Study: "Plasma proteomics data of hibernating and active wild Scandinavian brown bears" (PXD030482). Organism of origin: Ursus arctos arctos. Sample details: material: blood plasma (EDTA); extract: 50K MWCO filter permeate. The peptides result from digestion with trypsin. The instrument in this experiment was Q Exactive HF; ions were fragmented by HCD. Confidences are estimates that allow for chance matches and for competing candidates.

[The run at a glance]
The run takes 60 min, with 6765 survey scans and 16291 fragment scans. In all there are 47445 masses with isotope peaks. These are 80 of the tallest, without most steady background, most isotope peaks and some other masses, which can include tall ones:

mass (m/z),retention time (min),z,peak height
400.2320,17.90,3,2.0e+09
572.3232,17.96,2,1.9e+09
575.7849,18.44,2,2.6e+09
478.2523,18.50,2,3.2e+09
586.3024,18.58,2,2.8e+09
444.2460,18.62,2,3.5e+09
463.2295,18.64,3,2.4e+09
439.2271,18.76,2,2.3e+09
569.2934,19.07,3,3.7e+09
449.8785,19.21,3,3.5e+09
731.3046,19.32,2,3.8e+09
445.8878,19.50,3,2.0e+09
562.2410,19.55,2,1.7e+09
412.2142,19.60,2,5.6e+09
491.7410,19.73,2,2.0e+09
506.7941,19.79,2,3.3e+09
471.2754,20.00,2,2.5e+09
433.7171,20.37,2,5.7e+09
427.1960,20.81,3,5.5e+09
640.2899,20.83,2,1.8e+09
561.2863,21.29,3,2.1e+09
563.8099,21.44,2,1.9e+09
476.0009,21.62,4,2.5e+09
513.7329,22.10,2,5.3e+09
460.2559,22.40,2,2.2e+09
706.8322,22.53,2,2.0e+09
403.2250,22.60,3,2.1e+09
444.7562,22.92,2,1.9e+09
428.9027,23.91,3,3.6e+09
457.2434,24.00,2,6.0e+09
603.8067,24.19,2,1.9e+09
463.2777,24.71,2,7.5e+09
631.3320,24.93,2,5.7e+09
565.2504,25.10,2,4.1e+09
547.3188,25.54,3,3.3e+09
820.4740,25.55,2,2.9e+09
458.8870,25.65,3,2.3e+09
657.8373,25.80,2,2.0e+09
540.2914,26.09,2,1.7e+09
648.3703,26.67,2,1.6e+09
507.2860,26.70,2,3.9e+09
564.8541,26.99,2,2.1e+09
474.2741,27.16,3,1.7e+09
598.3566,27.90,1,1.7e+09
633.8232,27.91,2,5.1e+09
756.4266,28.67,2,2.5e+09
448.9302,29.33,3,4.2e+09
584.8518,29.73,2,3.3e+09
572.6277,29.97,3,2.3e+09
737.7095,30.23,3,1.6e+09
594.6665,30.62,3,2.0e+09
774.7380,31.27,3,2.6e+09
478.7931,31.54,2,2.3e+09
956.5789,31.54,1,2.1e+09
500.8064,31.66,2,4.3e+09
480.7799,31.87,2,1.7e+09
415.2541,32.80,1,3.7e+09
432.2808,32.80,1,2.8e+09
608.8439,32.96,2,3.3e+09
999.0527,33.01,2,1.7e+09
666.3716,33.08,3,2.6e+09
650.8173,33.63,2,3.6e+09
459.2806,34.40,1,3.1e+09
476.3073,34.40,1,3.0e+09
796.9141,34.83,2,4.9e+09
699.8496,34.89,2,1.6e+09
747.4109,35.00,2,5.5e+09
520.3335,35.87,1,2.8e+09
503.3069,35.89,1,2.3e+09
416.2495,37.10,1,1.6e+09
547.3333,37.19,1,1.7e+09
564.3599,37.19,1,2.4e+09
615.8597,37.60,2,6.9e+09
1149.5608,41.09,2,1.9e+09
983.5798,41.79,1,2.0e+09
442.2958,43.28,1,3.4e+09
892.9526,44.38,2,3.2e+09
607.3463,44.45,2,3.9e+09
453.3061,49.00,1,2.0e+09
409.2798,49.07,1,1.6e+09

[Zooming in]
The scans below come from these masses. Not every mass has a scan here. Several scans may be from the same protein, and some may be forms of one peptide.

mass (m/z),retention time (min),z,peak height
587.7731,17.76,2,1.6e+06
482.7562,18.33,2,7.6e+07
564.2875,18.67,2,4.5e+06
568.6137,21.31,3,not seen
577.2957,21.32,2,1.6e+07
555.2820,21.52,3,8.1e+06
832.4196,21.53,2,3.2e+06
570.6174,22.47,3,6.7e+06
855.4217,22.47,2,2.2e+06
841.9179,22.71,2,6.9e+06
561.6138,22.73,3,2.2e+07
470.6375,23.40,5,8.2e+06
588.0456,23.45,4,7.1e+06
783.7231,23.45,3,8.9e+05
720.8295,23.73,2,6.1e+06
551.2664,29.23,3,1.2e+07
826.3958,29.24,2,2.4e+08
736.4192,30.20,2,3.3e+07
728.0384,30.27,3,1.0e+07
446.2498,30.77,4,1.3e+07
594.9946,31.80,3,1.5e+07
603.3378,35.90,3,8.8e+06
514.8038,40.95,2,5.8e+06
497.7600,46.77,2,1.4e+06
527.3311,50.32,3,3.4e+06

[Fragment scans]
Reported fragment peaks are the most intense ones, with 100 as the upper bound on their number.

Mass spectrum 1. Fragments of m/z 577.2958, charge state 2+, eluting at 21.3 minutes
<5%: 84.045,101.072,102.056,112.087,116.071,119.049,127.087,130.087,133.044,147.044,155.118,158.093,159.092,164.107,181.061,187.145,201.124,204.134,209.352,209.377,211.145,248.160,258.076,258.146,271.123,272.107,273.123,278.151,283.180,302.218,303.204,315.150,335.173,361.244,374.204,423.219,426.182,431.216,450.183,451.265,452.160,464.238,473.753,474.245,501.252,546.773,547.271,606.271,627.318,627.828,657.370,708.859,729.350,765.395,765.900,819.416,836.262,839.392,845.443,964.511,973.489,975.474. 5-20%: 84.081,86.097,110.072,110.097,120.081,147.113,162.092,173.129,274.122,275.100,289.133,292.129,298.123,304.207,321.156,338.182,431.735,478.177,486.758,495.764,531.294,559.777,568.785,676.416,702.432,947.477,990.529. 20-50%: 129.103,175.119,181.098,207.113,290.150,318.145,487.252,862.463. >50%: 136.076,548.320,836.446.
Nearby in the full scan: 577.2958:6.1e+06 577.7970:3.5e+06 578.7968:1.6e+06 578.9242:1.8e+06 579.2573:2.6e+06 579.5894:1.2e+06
Call: no reliable match

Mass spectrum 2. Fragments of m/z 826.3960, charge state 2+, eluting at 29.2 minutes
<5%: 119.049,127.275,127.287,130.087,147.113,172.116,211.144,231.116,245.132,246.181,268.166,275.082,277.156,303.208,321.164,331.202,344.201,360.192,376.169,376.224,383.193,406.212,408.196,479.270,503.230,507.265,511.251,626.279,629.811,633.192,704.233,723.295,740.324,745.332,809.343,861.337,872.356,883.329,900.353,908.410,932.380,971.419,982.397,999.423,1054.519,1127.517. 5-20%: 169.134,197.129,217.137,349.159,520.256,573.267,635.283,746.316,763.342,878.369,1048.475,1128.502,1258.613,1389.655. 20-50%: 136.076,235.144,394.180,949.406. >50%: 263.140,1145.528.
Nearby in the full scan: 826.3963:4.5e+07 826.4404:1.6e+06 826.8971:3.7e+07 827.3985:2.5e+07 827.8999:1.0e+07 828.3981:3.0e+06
Call: YVMLPVADQDNC[Carbamidomethyl]VK - 99%
Source protein: Haptoglobin (A0A452S2W8, Ursus americanus)
Peak assignments:
- b2, 263.140
- y10, 1145.528
- a2, 235.144
- b3, 394.180
- y8, 949.406
- imm Y, 136.076
- y10++, 573.267
- y6, 763.342
- y7, 878.369
- y4, 520.256
- PV-CO internal, 169.134
- y9, 1048.475
- y10-NH3, 1128.502
- y11, 1258.613
- y12, 1389.655
- y5, 635.283
- y6-NH3, 746.316
- PV internal, 197.129
- PVADQD internal, 626.279
- PVAD internal, 383.193
- b2-H2O, 245.132
- y3, 406.212
- VM internal, 231.116
- a4, 479.270
- y10-H2O, 1127.517
- PVA internal, 268.166
- b4, 507.265
- PVADQ internal, 511.251
- b3-H2O, 376.169
- VML internal, 344.201
- y11++, 629.811
- y6-H2O, 745.332
- y1, 147.113
- y8-NH3, 932.380
- y4-NH3, 503.230
- y7-NH3, 861.337
- y2, 246.181
- NC[Carbamidomethyl] internal, 275.082
- y1-NH3, 130.087
- LP internal, 211.144

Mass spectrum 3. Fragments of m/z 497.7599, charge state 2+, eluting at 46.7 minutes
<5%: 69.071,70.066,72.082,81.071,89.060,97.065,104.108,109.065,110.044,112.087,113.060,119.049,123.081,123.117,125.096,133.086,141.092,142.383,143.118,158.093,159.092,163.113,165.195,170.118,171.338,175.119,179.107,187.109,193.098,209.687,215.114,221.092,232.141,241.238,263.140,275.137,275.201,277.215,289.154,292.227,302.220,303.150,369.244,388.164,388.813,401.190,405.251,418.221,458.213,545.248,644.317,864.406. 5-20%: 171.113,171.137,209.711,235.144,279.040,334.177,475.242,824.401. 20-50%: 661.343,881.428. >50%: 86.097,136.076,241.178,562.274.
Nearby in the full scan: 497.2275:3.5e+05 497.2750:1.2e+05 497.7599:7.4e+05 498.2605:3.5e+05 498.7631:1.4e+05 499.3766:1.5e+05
Call: IGYVSGWGR - 99%
Source protein: Haptoglobin (A0A452S2W8, Ursus americanus)
Peak assignments:
- imm Y, 136.076
- y5, 562.274
- imm L/I, 86.097
- y6, 661.343
- y8, 881.428
- y4, 475.242
- YV-CO internal, 235.144
- b3, 334.177
- y7, 824.401
- b2, 171.113
- imm V, 72.082
- imm W, 159.092
- y1, 175.119
- y3, 418.221
- GY internal, 221.092
- a2, 143.118
- y1-NH3, 158.093
- y5-NH3, 545.248
- y2-NH3, 215.114
- GY-CO internal, 193.098
- y2, 232.141
- y3-NH3, 401.190
- VS internal, 187.109
- y6-NH3, 644.317
- imm R-NH3, 112.087
- y8-NH3, 864.406
- YV internal, 263.140
- y4-NH3, 458.213
- SGWG internal, 388.164

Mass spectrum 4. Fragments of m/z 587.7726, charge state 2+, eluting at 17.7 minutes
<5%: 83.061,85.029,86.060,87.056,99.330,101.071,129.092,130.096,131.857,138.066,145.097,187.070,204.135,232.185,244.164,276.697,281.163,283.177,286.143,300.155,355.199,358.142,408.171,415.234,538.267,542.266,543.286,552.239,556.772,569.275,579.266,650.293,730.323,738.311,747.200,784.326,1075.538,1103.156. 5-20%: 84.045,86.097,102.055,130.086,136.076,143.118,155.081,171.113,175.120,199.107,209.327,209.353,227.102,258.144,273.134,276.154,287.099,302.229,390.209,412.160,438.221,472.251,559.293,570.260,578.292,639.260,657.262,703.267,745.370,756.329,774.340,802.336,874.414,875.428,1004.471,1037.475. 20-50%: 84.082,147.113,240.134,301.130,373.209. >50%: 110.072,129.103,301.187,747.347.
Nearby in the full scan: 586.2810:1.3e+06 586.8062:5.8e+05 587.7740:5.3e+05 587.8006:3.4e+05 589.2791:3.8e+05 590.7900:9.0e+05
Call: HYEGS[Formyl]TVPEK - 60% / HYEGST[Formyl]VPEK - 30%
Too few site-determining ions to place the modification firmly.
Source protein: Haptoglobin (A0A452S2W8, Ursus americanus)
Peak assignments (first sequence):
- y1-H2O, 129.103
- imm H, 110.072
- y3, 373.209
- imm K-NH3, 84.082
- y1, 147.113
- b2, 301.130
- a2, 273.134
- y1-NH3, 130.086
- y2-H2O, 258.144
- imm Y, 136.076
- b7, 802.336
- y8, 874.414
- y9, 1037.475
- y2, 276.154
- imm E, 102.055
- imm E-H2O, 84.045
- a7, 774.340
- y7, 745.370
- b6, 703.267
- b3-H2O, 412.160
- b7-H2O, 784.326
- y3-H2O, 355.199

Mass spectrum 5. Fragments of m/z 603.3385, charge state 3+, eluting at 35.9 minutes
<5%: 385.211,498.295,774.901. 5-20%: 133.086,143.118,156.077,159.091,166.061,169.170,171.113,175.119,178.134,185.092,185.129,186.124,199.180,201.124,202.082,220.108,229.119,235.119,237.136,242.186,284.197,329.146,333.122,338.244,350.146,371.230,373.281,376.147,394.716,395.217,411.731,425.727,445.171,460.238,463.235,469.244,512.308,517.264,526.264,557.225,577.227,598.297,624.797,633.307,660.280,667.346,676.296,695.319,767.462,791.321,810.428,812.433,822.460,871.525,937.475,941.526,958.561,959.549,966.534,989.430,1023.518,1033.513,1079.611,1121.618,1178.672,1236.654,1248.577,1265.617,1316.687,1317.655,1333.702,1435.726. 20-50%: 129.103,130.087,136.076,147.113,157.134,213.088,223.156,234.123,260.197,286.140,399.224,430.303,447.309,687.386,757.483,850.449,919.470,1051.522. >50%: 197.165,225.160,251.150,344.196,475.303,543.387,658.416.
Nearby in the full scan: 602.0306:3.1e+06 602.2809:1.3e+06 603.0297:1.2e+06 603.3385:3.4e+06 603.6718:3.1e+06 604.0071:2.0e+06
Call: [Delta:H(2)C(2)]-VVLHPDYSNVDIGLIK - 65%
Source protein: Haptoglobin (A0A452S2W8, Ursus americanus), if the peptide is right
Peak assignments:
- a2, 197.165
- y6, 658.416
- b4, 475.303
- y5, 543.387
- b6++, 344.196
- b2, 225.160
- LH internal, 251.150
- y1-H2O, 129.103
- y4, 430.303
- y1, 147.113
- b9, 1051.522
- y2, 260.197
- DIGL internal, 399.224
- y1-NH3, 130.087
- DIG internal, 286.140
- y7, 757.483
- PD internal, 213.088
- imm Y, 136.076
- LH-CO internal, 223.156
- b8-H2O, 919.470
- b6, 687.386
- b7, 850.449
- a4, 447.309
- y12, 1333.702
- y8, 871.525
- IGL internal, 284.197
- b8, 937.475
- y9, 958.561
- b9-H2O, 1033.513
- b11, 1265.617
- DI-CO internal, 201.124
- b3, 338.244
- y3, 373.281
- b8-H2O++, 460.238
- b7++, 425.727
- y10, 1121.618
- PD-CO internal, 185.092
- y12-NH3, 1316.687
- PDYSN internal, 577.227
- DI internal, 229.119
- b9++, 526.264
- b9-H2O++, 517.264
- IG internal, 171.113
- SN internal, 202.082
- b8++, 469.244
- y9-NH3, 941.526
- y2-H2O, 242.186
- b11-NH3++, 624.797
- PDYSNV internal, 676.296
- y11, 1236.654
- HP internal, 235.119
- IG-CO internal, 143.118
- b11++, 633.307
- HPD internal, 350.146
- NVD internal, 329.146
- b13, 1435.726
- b14++, 774.901
- VDIG internal, 385.211

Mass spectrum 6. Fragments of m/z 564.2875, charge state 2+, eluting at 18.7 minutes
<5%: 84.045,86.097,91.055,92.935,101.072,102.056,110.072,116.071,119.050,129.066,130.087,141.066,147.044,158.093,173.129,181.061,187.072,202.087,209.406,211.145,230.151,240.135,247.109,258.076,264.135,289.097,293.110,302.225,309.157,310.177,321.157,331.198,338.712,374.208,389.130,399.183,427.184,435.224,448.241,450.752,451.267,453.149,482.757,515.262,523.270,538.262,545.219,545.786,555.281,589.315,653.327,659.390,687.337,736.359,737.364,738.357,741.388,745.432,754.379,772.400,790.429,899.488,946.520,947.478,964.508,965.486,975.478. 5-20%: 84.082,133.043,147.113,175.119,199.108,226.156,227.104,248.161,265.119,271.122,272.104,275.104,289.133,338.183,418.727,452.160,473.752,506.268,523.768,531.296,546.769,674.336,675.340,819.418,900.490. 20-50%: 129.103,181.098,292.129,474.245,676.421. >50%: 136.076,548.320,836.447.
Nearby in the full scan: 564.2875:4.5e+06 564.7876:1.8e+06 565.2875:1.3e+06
Call: YQC[Carbamidomethyl]KPLYR - 99%
Source protein: Haptoglobin (A0A452S2W8, Ursus americanus)
Peak assignments:
- y4, 548.320
- y6, 836.447
- imm Y, 136.076
- y5, 676.421
- y7-NH3++, 474.245
- b2, 292.129
- y1, 175.119
- C[Carbamidomethyl]K internal, 289.133
- imm K-NH3, 84.082
- y6++, 418.727
- b2-NH3, 275.104
- imm C(cam), 133.043
- KP internal, 226.156
- y4-NH3, 531.296
- y6-NH3, 819.418
- b3, 452.160
- y2, 338.183
- imm L/I, 86.097
- y7, 964.508
- y7-NH3, 947.478
- y3, 451.267
- y2-NH3, 321.157
- imm Q-NH3, 84.045
- y7++, 482.757
- imm Q, 101.072
- parent-H2O++, 555.281
- PL internal, 211.145
- PLY internal, 374.208
- a2, 264.135
- y5++, 338.712
- y1-NH3, 158.093
- y5-NH3, 659.390
- QC[Carbamidomethyl] internal, 289.097

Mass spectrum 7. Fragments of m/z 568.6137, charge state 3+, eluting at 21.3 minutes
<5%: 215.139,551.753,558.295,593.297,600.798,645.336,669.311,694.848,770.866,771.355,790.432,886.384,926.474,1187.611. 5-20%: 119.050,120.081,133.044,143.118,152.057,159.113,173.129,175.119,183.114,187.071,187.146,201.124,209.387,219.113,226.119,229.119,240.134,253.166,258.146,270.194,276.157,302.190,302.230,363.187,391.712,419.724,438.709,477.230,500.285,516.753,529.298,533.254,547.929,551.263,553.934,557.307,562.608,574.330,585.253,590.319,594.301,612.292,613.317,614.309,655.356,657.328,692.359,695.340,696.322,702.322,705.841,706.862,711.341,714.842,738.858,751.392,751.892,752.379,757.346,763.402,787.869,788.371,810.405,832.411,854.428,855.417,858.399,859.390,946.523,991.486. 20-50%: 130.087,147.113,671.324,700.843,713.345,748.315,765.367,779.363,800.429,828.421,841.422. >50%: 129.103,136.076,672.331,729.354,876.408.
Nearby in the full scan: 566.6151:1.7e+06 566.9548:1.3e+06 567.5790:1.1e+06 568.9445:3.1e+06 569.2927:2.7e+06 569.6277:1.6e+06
Call: no peptide assigned

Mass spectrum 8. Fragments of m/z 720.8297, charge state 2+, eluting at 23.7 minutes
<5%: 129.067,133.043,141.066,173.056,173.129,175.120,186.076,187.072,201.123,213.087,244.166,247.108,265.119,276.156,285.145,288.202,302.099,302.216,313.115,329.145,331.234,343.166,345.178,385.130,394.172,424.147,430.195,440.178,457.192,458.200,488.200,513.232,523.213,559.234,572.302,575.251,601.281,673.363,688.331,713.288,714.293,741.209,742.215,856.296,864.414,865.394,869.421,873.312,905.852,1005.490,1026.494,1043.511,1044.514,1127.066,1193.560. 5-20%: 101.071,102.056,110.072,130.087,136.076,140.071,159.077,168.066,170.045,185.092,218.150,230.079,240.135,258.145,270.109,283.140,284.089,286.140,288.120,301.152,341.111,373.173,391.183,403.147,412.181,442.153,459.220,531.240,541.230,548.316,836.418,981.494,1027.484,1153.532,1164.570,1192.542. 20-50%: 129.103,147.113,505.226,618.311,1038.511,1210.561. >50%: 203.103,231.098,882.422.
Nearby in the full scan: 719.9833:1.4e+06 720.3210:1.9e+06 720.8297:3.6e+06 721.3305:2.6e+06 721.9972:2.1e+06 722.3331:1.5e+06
Call: TEGDGVYTLNS[Formyl]EK - 90%
Source protein: Haptoglobin (A0A452S2W8, Ursus americanus)
Peak assignments:
- a2, 203.103
- y7, 882.422
- b2, 231.098
- y11, 1210.561
- y1-H2O, 129.103
- y4, 505.226
- y9, 1038.511
- y5, 618.311
- y1, 147.113
- y1-NH3, 130.087
- imm Y, 136.076
- b3, 288.120
- y3-H2O, 373.173
- imm E, 102.056
- y8, 981.494
- b5-H2O, 442.153
- b4, 403.147
- y2-H2O, 258.145
- a6, 531.240
- b6-H2O, 541.230
- y10, 1153.532
- y3, 391.183
- b3-H2O, 270.109
- EG-CO internal, 159.077
- NS[Formyl] internal, 230.079
- y11-H2O, 1192.542
- EGD-H2O internal, 284.089
- y7-H2O, 864.414
- y7-NH3, 865.394
- y4-NH3, 488.200
- y2, 276.156
- EG internal, 187.072
- b2-H2O, 213.087
- YT internal, 265.119
- b6, 559.234
- GDGV internal, 329.145
- YT-H2O internal, 247.108
- y5-NH3, 601.281
- GD internal, 173.056
- EGD internal, 302.099

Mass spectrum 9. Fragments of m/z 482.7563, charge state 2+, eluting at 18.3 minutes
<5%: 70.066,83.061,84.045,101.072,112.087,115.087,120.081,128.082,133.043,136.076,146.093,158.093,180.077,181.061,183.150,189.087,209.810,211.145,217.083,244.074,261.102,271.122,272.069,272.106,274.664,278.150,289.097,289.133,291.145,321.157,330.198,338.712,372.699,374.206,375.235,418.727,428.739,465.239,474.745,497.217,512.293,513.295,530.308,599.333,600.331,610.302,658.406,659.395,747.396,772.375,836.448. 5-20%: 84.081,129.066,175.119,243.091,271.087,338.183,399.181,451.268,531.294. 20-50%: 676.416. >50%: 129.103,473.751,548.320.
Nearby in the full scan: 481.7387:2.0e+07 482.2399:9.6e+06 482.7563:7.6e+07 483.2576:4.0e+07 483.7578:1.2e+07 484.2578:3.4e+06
Relative to scan 6, the neutral mass is about 163.06 Da lighter. The peaks in common include that scan's y1, y2, y3, y4, y5, y5++, y6 and y6++. Shifted by that mass: that scan's b3 to 289.097 (b2 here).
Call: QC[Carbamidomethyl]KPLYR - 99%
Source protein: Haptoglobin (A0A452S2W8, Ursus americanus)
Peak assignments:
- y4, 548.320
- parent-H2O++, 473.751
- y5, 676.416
- y1, 175.119
- imm K-NH3, 84.081
- b2-H2O, 271.087
- y2, 338.183
- y4-NH3, 531.294
- y3, 451.268
- b3-H2O, 399.181
- y2-NH3, 321.157
- a1, 101.072
- imm Q-NH3, 84.045
- C[Carbamidomethyl]K internal, 289.133
- imm P, 70.066
- PL internal, 211.145
- PLY internal, 374.206
- y4++, 274.664
- y6, 836.448
- y5++, 338.712
- b2, 289.097
- imm Y, 136.076
- b2-NH3, 272.069
- y1-NH3, 158.093
- y6++, 418.727
- y5-NH3, 659.395
- PL-CO internal, 183.150
- imm R-NH3, 112.087
- imm C(cam), 133.043
- y5-NH3++, 330.198
- y4-H2O, 530.308
- b4-NH3, 497.217
- b5-NH3, 610.302
- a2, 261.102

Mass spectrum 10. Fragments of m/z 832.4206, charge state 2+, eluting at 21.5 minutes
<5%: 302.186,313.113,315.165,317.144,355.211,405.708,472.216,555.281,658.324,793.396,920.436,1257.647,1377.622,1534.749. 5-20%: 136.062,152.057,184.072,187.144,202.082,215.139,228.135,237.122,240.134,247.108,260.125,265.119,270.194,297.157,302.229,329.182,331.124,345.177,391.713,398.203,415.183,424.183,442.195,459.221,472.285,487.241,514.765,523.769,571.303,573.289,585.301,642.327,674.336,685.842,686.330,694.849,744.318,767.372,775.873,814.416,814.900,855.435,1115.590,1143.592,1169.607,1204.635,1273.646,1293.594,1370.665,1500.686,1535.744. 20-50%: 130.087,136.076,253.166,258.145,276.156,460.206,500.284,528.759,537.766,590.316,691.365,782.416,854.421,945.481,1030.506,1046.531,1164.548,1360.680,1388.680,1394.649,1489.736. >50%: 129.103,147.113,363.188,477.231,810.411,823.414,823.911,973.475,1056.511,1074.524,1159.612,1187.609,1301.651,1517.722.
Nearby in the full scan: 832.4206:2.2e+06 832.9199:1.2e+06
Call: LRTEGD[Dehydrated]GVYTLNSEK - 85%
Source protein: Haptoglobin (A0A452S2W8, Ursus americanus)
Peak assignments:
- b8, 810.411
- b9, 973.475
- parent-NH3++, 823.911
- b11, 1187.609
- y3, 363.188
- b10, 1074.524
- y4, 477.231
- b12, 1301.651
- a11, 1159.612
- y1, 147.113
- parent-H2O++, 823.414
- b14, 1517.722
- y1-H2O, 129.103
- b10-H2O, 1056.511
- y5, 590.316
- y1-NH3, 130.087
- a9, 945.481
- y6, 691.365
- y2-H2O, 258.145
- b10-H2O++, 528.759
- imm Y, 136.076
- y2, 276.156
- b2-NH3, 253.166
- a8, 782.416
- b13, 1388.680
- b4, 500.284
- a10, 1046.531
- y4-NH3, 460.206
- b10++, 537.766
- y13, 1394.649
- a14, 1489.736
- y11, 1164.548
- y7, 854.421
- a13, 1360.680
- NS internal, 202.082
- b2, 270.194
- b13-H2O, 1370.665
- b11-H2O++, 585.301
- NSE internal, 331.124
- y4-H2O, 459.221
- b13++, 694.849
- y3-H2O, 345.177
- TL internal, 215.139
- YT-H2O internal, 247.108
- y12, 1293.594
- b13-NH3++, 686.330
- LN internal, 228.135
- y5-NH3, 573.289
- TLN internal, 329.182
- b13-H2O++, 685.842
- b14-NH3, 1500.686
- b12-H2O++, 642.327
- b9++, 487.241
- TL-CO internal, 187.144
- y14++, 775.873
- a4, 472.285
- NS-H2O internal, 184.072
- b11-H2O, 1169.607
- y6-NH3, 674.336
- YT internal, 265.119
- LNS-H2O internal, 297.157
- YT-CO internal, 237.122
- b8++, 405.708
- NSE-H2O internal, 313.113
- LNS internal, 315.165
- y13-NH3, 1377.622

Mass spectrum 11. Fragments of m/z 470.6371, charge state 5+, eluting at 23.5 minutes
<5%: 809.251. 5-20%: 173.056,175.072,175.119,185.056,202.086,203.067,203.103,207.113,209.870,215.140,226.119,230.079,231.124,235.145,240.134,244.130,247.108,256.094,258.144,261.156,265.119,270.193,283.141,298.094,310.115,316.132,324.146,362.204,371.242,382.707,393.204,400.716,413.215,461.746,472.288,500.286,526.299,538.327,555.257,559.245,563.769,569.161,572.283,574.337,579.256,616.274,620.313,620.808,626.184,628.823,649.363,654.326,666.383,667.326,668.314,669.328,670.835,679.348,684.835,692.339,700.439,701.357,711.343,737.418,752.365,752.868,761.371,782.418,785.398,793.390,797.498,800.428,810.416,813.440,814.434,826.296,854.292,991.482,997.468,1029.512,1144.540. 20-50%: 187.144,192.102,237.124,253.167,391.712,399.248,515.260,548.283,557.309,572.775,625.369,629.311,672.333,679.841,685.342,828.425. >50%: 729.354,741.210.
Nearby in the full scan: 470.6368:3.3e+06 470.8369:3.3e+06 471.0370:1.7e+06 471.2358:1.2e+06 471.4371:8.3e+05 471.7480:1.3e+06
Call: LRTEGDGVYTLN[Deamidated]SEKHWTNK - 99%
Source protein: Haptoglobin (A0A452S2W8, Ursus americanus)
Peak assignments:
- b7, 729.354
- y10++, 629.311
- y9++, 572.775
- TL-CO internal, 187.144
- b6, 672.333
- y11++, 679.841
- YT-CO internal, 237.124
- b8, 828.425
- b2-NH3, 253.167
- y5, 685.342
- y8++, 515.260
- y4, 548.283
- b5, 557.309
- b4, 500.286
- YT internal, 265.119
- a8, 800.428
- b2, 270.193
- y2, 261.156
- b8-H2O, 810.416
- y12++, 761.371
- y3, 362.204
- b7-H2O, 711.343
- y9-H2O++, 563.769
- N[Deamidated]S-CO internal, 175.072
- y9, 1144.540
- y6, 813.440
- y8, 1029.512
- y10-NH3++, 620.808
- YT-H2O internal, 247.108
- y11-H2O++, 670.835
- y10-H2O++, 620.313
- HW internal, 324.146
- N[Deamidated]S internal, 203.067
- a7, 701.357
- y12-H2O++ isotope, 752.868
- TL internal, 215.140
- y5-NH3, 668.314
- EK internal, 258.144
- b3, 371.242
- N[Deamidated]S-H2O internal, 185.056
- b6-H2O, 654.326
- GD internal, 173.056
- GDG internal, 230.079
- a4, 472.288
- y2-NH3, 244.130
- EK-H2O internal, 240.134
- y12-H2O++, 752.365
- y5-H2O, 667.326
- b9, 991.482

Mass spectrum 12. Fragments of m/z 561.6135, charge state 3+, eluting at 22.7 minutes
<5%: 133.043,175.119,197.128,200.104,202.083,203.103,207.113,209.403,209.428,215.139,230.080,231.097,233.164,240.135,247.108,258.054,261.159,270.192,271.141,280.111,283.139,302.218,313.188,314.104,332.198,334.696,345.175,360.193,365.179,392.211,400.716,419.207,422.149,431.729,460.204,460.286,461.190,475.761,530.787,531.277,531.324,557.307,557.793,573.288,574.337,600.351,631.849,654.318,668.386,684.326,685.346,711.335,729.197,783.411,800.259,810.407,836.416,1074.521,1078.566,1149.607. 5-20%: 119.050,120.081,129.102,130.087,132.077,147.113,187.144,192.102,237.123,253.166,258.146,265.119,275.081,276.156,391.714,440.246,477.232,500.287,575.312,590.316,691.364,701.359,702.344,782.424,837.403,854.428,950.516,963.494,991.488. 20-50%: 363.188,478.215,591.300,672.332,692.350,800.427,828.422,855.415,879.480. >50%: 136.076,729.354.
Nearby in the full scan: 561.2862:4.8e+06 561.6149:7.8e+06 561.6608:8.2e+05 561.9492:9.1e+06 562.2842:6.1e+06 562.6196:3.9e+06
Compared with scan 11, this peptide measures about 666.33 Da lighter. The peaks in common include scan 11's b2, b4, b5, b6, b7, b8 and b9. Moved by the same mass: scan 11's y6 to 147.113 (y1 here), y8 to 363.188 (y3 here), y9 to 478.215 (y4 here).
Call: LRTEGDGVYTLN[Deamidated]SEK - 98%
Source protein: Haptoglobin (A0A452S2W8, Ursus americanus)
Peak assignments:
- b7, 729.354
- imm Y, 136.076
- b8, 828.422
- a8, 800.427
- y4, 478.215
- y7, 855.415
- y6, 692.350
- b6, 672.332
- y5, 591.300
- y3, 363.188
- y1-H2O, 129.102
- a7, 701.359
- y1, 147.113
- YT-CO internal, 237.123
- y7-H2O, 837.403
- YT internal, 265.119
- TL-CO internal, 187.144
- y2, 276.156
- y2-H2O, 258.146
- b2-NH3, 253.166
- y1-NH3, 130.087
- a9, 963.494
- b4, 500.287
- b9, 991.488
- b5, 557.307
- y4-H2O, 460.204
- b8-H2O, 810.407
- YT-H2O internal, 247.108
- b7++, 365.179
- b2, 270.192
- y5-H2O, 573.288
- y4-NH3, 461.190
- b10-H2O, 1074.521
- b6-H2O, 654.318
- TL internal, 215.139
- y4-NH3++, 231.097
- y7-H2O++, 419.207
- y3-H2O, 345.175
- TL-H2O internal, 197.128
- GDG internal, 230.080

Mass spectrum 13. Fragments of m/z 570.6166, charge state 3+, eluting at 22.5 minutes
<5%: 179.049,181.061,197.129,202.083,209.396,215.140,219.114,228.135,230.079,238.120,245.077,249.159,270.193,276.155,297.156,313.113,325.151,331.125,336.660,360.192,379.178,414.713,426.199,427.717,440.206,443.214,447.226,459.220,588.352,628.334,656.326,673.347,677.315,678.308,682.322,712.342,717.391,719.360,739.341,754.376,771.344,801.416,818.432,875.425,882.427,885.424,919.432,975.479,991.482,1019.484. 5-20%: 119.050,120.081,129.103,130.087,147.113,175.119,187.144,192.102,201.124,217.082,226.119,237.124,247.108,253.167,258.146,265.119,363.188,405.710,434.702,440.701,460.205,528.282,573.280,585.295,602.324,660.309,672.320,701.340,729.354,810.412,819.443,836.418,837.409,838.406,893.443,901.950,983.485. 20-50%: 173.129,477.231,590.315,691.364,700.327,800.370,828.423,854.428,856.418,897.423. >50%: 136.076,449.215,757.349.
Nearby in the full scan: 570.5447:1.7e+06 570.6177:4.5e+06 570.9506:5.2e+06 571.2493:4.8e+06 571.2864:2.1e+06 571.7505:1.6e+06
Relative to scan 12, this peptide measures about 27.01 Da heavier. Recurring here: scan 12's b2, y1, y2 and y3.
Call: LRT[Formyl]EGDGVYTLNSEK - 85%
Source protein: Haptoglobin (A0A452S2W8, Ursus americanus)
Peak assignments:
- b7, 757.349
- imm Y, 136.076
- y7, 854.428
- y6, 691.364
- b8, 856.418
- a8, 828.423
- y5, 590.315
- b6, 700.327
- y4, 477.231
- y1-H2O, 129.103
- a7, 729.354
- y3, 363.188
- y1, 147.113
- y7-H2O, 836.418
- YT-CO internal, 237.124
- SE internal, 217.082
- b8-H2O, 838.406
- YT internal, 265.119
- y4-NH3, 460.205
- b5, 585.295
- y7-NH3, 837.409
- b4, 528.282
- y1-NH3, 130.087
- y2-H2O, 258.146
- b2-NH3, 253.167
- YT-H2O internal, 247.108
- TL-CO internal, 187.144
- NS internal, 202.083
- b9, 1019.484
- y2, 276.155
- y6-H2O, 673.347
- a9, 991.482
- TL internal, 215.140
- y7++, 427.717
- LN internal, 228.135
- b6-H2O, 682.322
- b2, 270.193
- GDG internal, 230.079
- y4-H2O, 459.220
- NSE internal, 331.125
- b7++, 379.178
- TL-H2O internal, 197.129
- b7-H2O, 739.341
- NSE-H2O internal, 313.113

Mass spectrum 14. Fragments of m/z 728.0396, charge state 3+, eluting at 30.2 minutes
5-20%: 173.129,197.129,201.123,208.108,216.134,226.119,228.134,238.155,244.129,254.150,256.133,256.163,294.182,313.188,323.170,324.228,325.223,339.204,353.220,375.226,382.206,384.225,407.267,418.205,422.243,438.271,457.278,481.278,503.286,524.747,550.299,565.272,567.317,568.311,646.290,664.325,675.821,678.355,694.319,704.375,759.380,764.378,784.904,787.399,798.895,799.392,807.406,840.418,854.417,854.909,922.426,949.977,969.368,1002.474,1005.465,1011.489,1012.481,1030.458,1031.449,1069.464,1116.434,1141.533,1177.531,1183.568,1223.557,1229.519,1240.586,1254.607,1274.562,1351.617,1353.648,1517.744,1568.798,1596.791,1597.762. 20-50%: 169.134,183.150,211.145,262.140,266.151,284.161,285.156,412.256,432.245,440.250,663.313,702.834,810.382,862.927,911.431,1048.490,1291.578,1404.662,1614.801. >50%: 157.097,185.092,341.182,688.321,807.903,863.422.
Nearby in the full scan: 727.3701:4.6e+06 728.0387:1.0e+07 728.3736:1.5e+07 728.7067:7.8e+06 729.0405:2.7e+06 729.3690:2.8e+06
Call: SPVGVQPILNEHTFC[Carbamidomethyl]AGLS[Formyl]K - 90%
Source protein: Haptoglobin (A0A452S2W8, Ursus americanus)
Peak assignments:
- a2, 157.097
- b2, 185.092
- y14++, 807.903
- y15-NH3++, 863.422
- b4, 341.182
- y14, 1614.801
- y8, 911.431
- y9, 1048.490
- y11, 1291.578
- PV-CO internal, 169.134
- y12, 1404.662
- b3-H2O, 266.151
- y7, 810.382
- a5, 412.256
- PI-CO internal, 183.150
- PI internal, 211.145
- b3, 284.161
- y15-H2O++, 862.927
- b5, 440.250
- GVQ internal, 285.156
- y12++, 702.834
- y4, 432.245
- y6, 663.313
- y2, 262.140
- y2-H2O, 244.129
- y10, 1177.531
- PVG internal, 254.150
- b6, 568.311
- PV internal, 197.129
- VQ internal, 228.134
- y17++, 949.977
- y14-NH3++, 799.392
- y5, 503.286
- QP internal, 226.119
- PVGV internal, 353.220
- y14-H2O++, 798.895
- b6-H2O, 550.299
- b15++, 840.418
- b13-NH3++, 678.355
- PIL internal, 324.228
- PILNE internal, 567.317
- PILNEH internal, 704.375
- a3, 256.163
- y14-NH3, 1597.762
- PVGVQ internal, 481.278
- y13, 1517.744
- y11++, 646.290
- y13++, 759.380
- QPI internal, 339.204
- y14-H2O, 1596.791
- y3, 375.226
- VQPI internal, 438.271
- b4-H2O, 323.170
- y9++, 524.747
- VGVQ internal, 384.225
- b5-H2O, 422.243
- a4, 313.188
- y12-NH3++, 694.319
- y11-NH3, 1274.562

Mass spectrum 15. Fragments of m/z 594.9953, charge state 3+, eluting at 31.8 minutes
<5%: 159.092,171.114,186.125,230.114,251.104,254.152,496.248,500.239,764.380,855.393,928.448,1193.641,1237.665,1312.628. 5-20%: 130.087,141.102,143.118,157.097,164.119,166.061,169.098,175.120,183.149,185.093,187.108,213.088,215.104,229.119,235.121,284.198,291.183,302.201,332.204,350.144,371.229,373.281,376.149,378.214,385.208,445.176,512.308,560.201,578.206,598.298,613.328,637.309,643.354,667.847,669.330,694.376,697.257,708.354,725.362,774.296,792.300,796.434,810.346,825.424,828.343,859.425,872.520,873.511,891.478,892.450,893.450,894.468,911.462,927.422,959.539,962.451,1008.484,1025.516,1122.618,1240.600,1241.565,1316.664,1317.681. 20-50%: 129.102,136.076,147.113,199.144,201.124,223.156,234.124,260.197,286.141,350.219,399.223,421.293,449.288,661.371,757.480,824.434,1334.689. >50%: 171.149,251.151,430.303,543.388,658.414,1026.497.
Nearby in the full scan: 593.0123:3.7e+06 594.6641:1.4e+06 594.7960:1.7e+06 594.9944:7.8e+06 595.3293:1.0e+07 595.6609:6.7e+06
Call: VVLHPDYSN[Deamidated]VDIGLIK - 99%
Source protein: Haptoglobin (A0A452S2W8, Ursus americanus)
Peak assignments:
- y6, 658.414
- a2, 171.149
- LH internal, 251.151
- y5, 543.388
- y4, 430.303
- b9, 1026.497
- b4, 449.288
- y1-H2O, 129.102
- DIG internal, 286.141
- imm Y, 136.076
- y1, 147.113
- y12, 1334.689
- b2, 199.144
- DIGL internal, 399.223
- y2, 260.197
- DI-CO internal, 201.124
- y7, 757.480
- VLH internal, 350.219
- a4, 421.293
- b6, 661.371
- b7, 824.434
- LH-CO internal, 223.156
- y8, 872.520
- PDYSN[Deamidated] internal, 578.206
- N[Deamidated]V-CO internal, 187.108
- y1-NH3, 130.087
- PD internal, 213.088
- IGL internal, 284.198
- DI internal, 229.119
- b8-H2O, 893.450
- y9, 959.539
- a7, 796.434
- b6-H2O, 643.354
- y10, 1122.618
- HP internal, 235.121
- b11, 1240.600
- y3, 373.281
- N[Deamidated]V internal, 215.104
- PDY internal, 376.149
- b9-H2O, 1008.484
- PD-CO internal, 185.093
- y12-H2O, 1316.664
- HPD internal, 350.144
- IG-CO internal, 143.118
- b8, 911.462
- y12++, 667.847
- VDIG internal, 385.208
- IG internal, 171.114
- YS internal, 251.104

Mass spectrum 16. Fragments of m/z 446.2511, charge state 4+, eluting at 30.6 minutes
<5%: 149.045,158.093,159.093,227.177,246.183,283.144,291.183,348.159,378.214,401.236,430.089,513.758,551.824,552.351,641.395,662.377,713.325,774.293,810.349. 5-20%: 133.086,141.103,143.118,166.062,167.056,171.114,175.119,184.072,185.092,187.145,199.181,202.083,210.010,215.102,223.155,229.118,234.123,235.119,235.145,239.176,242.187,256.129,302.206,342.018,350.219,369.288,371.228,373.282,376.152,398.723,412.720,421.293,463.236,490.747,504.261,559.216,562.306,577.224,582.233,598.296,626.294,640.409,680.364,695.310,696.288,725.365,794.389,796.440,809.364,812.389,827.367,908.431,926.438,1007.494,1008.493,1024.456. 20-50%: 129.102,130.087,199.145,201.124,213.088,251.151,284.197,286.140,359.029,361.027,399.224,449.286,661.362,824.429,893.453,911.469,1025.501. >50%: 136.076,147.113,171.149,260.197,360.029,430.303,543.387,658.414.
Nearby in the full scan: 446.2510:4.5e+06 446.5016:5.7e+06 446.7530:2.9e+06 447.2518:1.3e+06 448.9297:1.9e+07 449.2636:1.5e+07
Compared with scan 15, this peptide measures about 0.99 Da lighter. Recurring here: scan 15's b7, b8, y1, y2, y3, y4, y5 and y6. Moved by the same mass: scan 15's b9 to 1025.501.
Call: VVLHPDYSNVDIGLIK - 99%
Source protein: Haptoglobin (A0A452S2W8, Ursus americanus)
Peak assignments:
- y4, 430.303
- a2, 171.149
- y6, 658.414
- imm Y, 136.076
- y5, 543.387
- y2, 260.197
- y1, 147.113
- b8-H2O, 893.453
- y1-H2O, 129.102
- DIG internal, 286.140
- b4, 449.286
- DI-CO internal, 201.124
- b8, 911.469
- b2, 199.145
- b9, 1025.501
- LH internal, 251.151
- b7, 824.429
- y1-NH3, 130.087
- IGL internal, 284.197
- DIGL internal, 399.224
- b6, 661.362
- PD internal, 213.088
- IG internal, 171.114
- a4, 421.293
- VLH internal, 350.219
- PDYSN internal, 577.224
- IG-CO internal, 143.118
- DI internal, 229.118
- a7, 796.440
- LI-CO internal, 199.181
- PDY internal, 376.152
- VD internal, 215.102
- y3, 373.282
- HP internal, 235.119
- LH-CO internal, 223.155
- y3++, 187.145
- PD-CO internal, 185.092
- y2-H2O, 242.187
- SN internal, 202.083
- SN-H2O internal, 184.072
- y6-H2O, 640.409
- b9-H2O, 1007.494
- b7++, 412.720
- LI internal, 227.177

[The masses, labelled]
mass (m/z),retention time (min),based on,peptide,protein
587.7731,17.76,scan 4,HYEGS[Formyl]TVPEK (site uncertain),Haptoglobin (A0A452S2W8)
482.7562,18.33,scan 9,QC[Carbamidomethyl]KPLYR,Haptoglobin (A0A452S2W8)
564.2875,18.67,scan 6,YQC[Carbamidomethyl]KPLYR,Haptoglobin (A0A452S2W8)
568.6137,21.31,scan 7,no label,-
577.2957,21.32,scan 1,no label,-
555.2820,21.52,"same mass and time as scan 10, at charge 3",LRTEGD[Dehydrated]GVYTLNSEK,Haptoglobin (A0A452S2W8)
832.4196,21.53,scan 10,LRTEGD[Dehydrated]GVYTLNSEK,Haptoglobin (A0A452S2W8)
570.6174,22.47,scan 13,LRT[Formyl]EGDGVYTLNSEK,Haptoglobin (A0A452S2W8)
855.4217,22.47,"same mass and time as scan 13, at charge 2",LRT[Formyl]EGDGVYTLNSEK,Haptoglobin (A0A452S2W8)
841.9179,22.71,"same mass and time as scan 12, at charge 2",LRTEGDGVYTLN[Deamidated]SEK,Haptoglobin (A0A452S2W8)
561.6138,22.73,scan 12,LRTEGDGVYTLN[Deamidated]SEK,Haptoglobin (A0A452S2W8)
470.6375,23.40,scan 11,LRTEGDGVYTLN[Deamidated]SEKHWTNK,Haptoglobin (A0A452S2W8)
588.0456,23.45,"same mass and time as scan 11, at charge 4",LRTEGDGVYTLN[Deamidated]SEKHWTNK,Haptoglobin (A0A452S2W8)
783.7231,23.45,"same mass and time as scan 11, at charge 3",LRTEGDGVYTLN[Deamidated]SEKHWTNK,Haptoglobin (A0A452S2W8)
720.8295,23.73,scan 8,TEGDGVYTLNS[Formyl]EK,Haptoglobin (A0A452S2W8)
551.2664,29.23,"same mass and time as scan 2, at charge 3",YVMLPVADQDNC[Carbamidomethyl]VK,Haptoglobin (A0A452S2W8)
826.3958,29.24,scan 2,YVMLPVADQDNC[Carbamidomethyl]VK,Haptoglobin (A0A452S2W8)
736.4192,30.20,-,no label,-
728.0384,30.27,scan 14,SPVGVQPILNEHTFC[Carbamidomethyl]AGLS[Formyl]K,Haptoglobin (A0A452S2W8)
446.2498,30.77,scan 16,VVLHPDYSNVDIGLIK,Haptoglobin (A0A452S2W8)
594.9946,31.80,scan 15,VVLHPDYSN[Deamidated]VDIGLIK,Haptoglobin (A0A452S2W8)
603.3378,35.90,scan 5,[Delta:H(2)C(2)]-VVLHPDYSNVDIGLIK (uncertain),"Haptoglobin (A0A452S2W8), if the peptide is right"
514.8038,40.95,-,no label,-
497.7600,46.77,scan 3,IGYVSGWGR,Haptoglobin (A0A452S2W8)
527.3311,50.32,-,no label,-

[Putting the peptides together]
- Scans 2, 3, 4, 6, 8, 9, 10, 11, 12, 13, 14, 15 and 16: 10 peptides of Haptoglobin (A0A452S2W8, Ursus americanus). These scans cover residues 49-76, 176-191, 218-226, 238-261 and 266-285 of its 346 residues. Scan 5 may belong here too.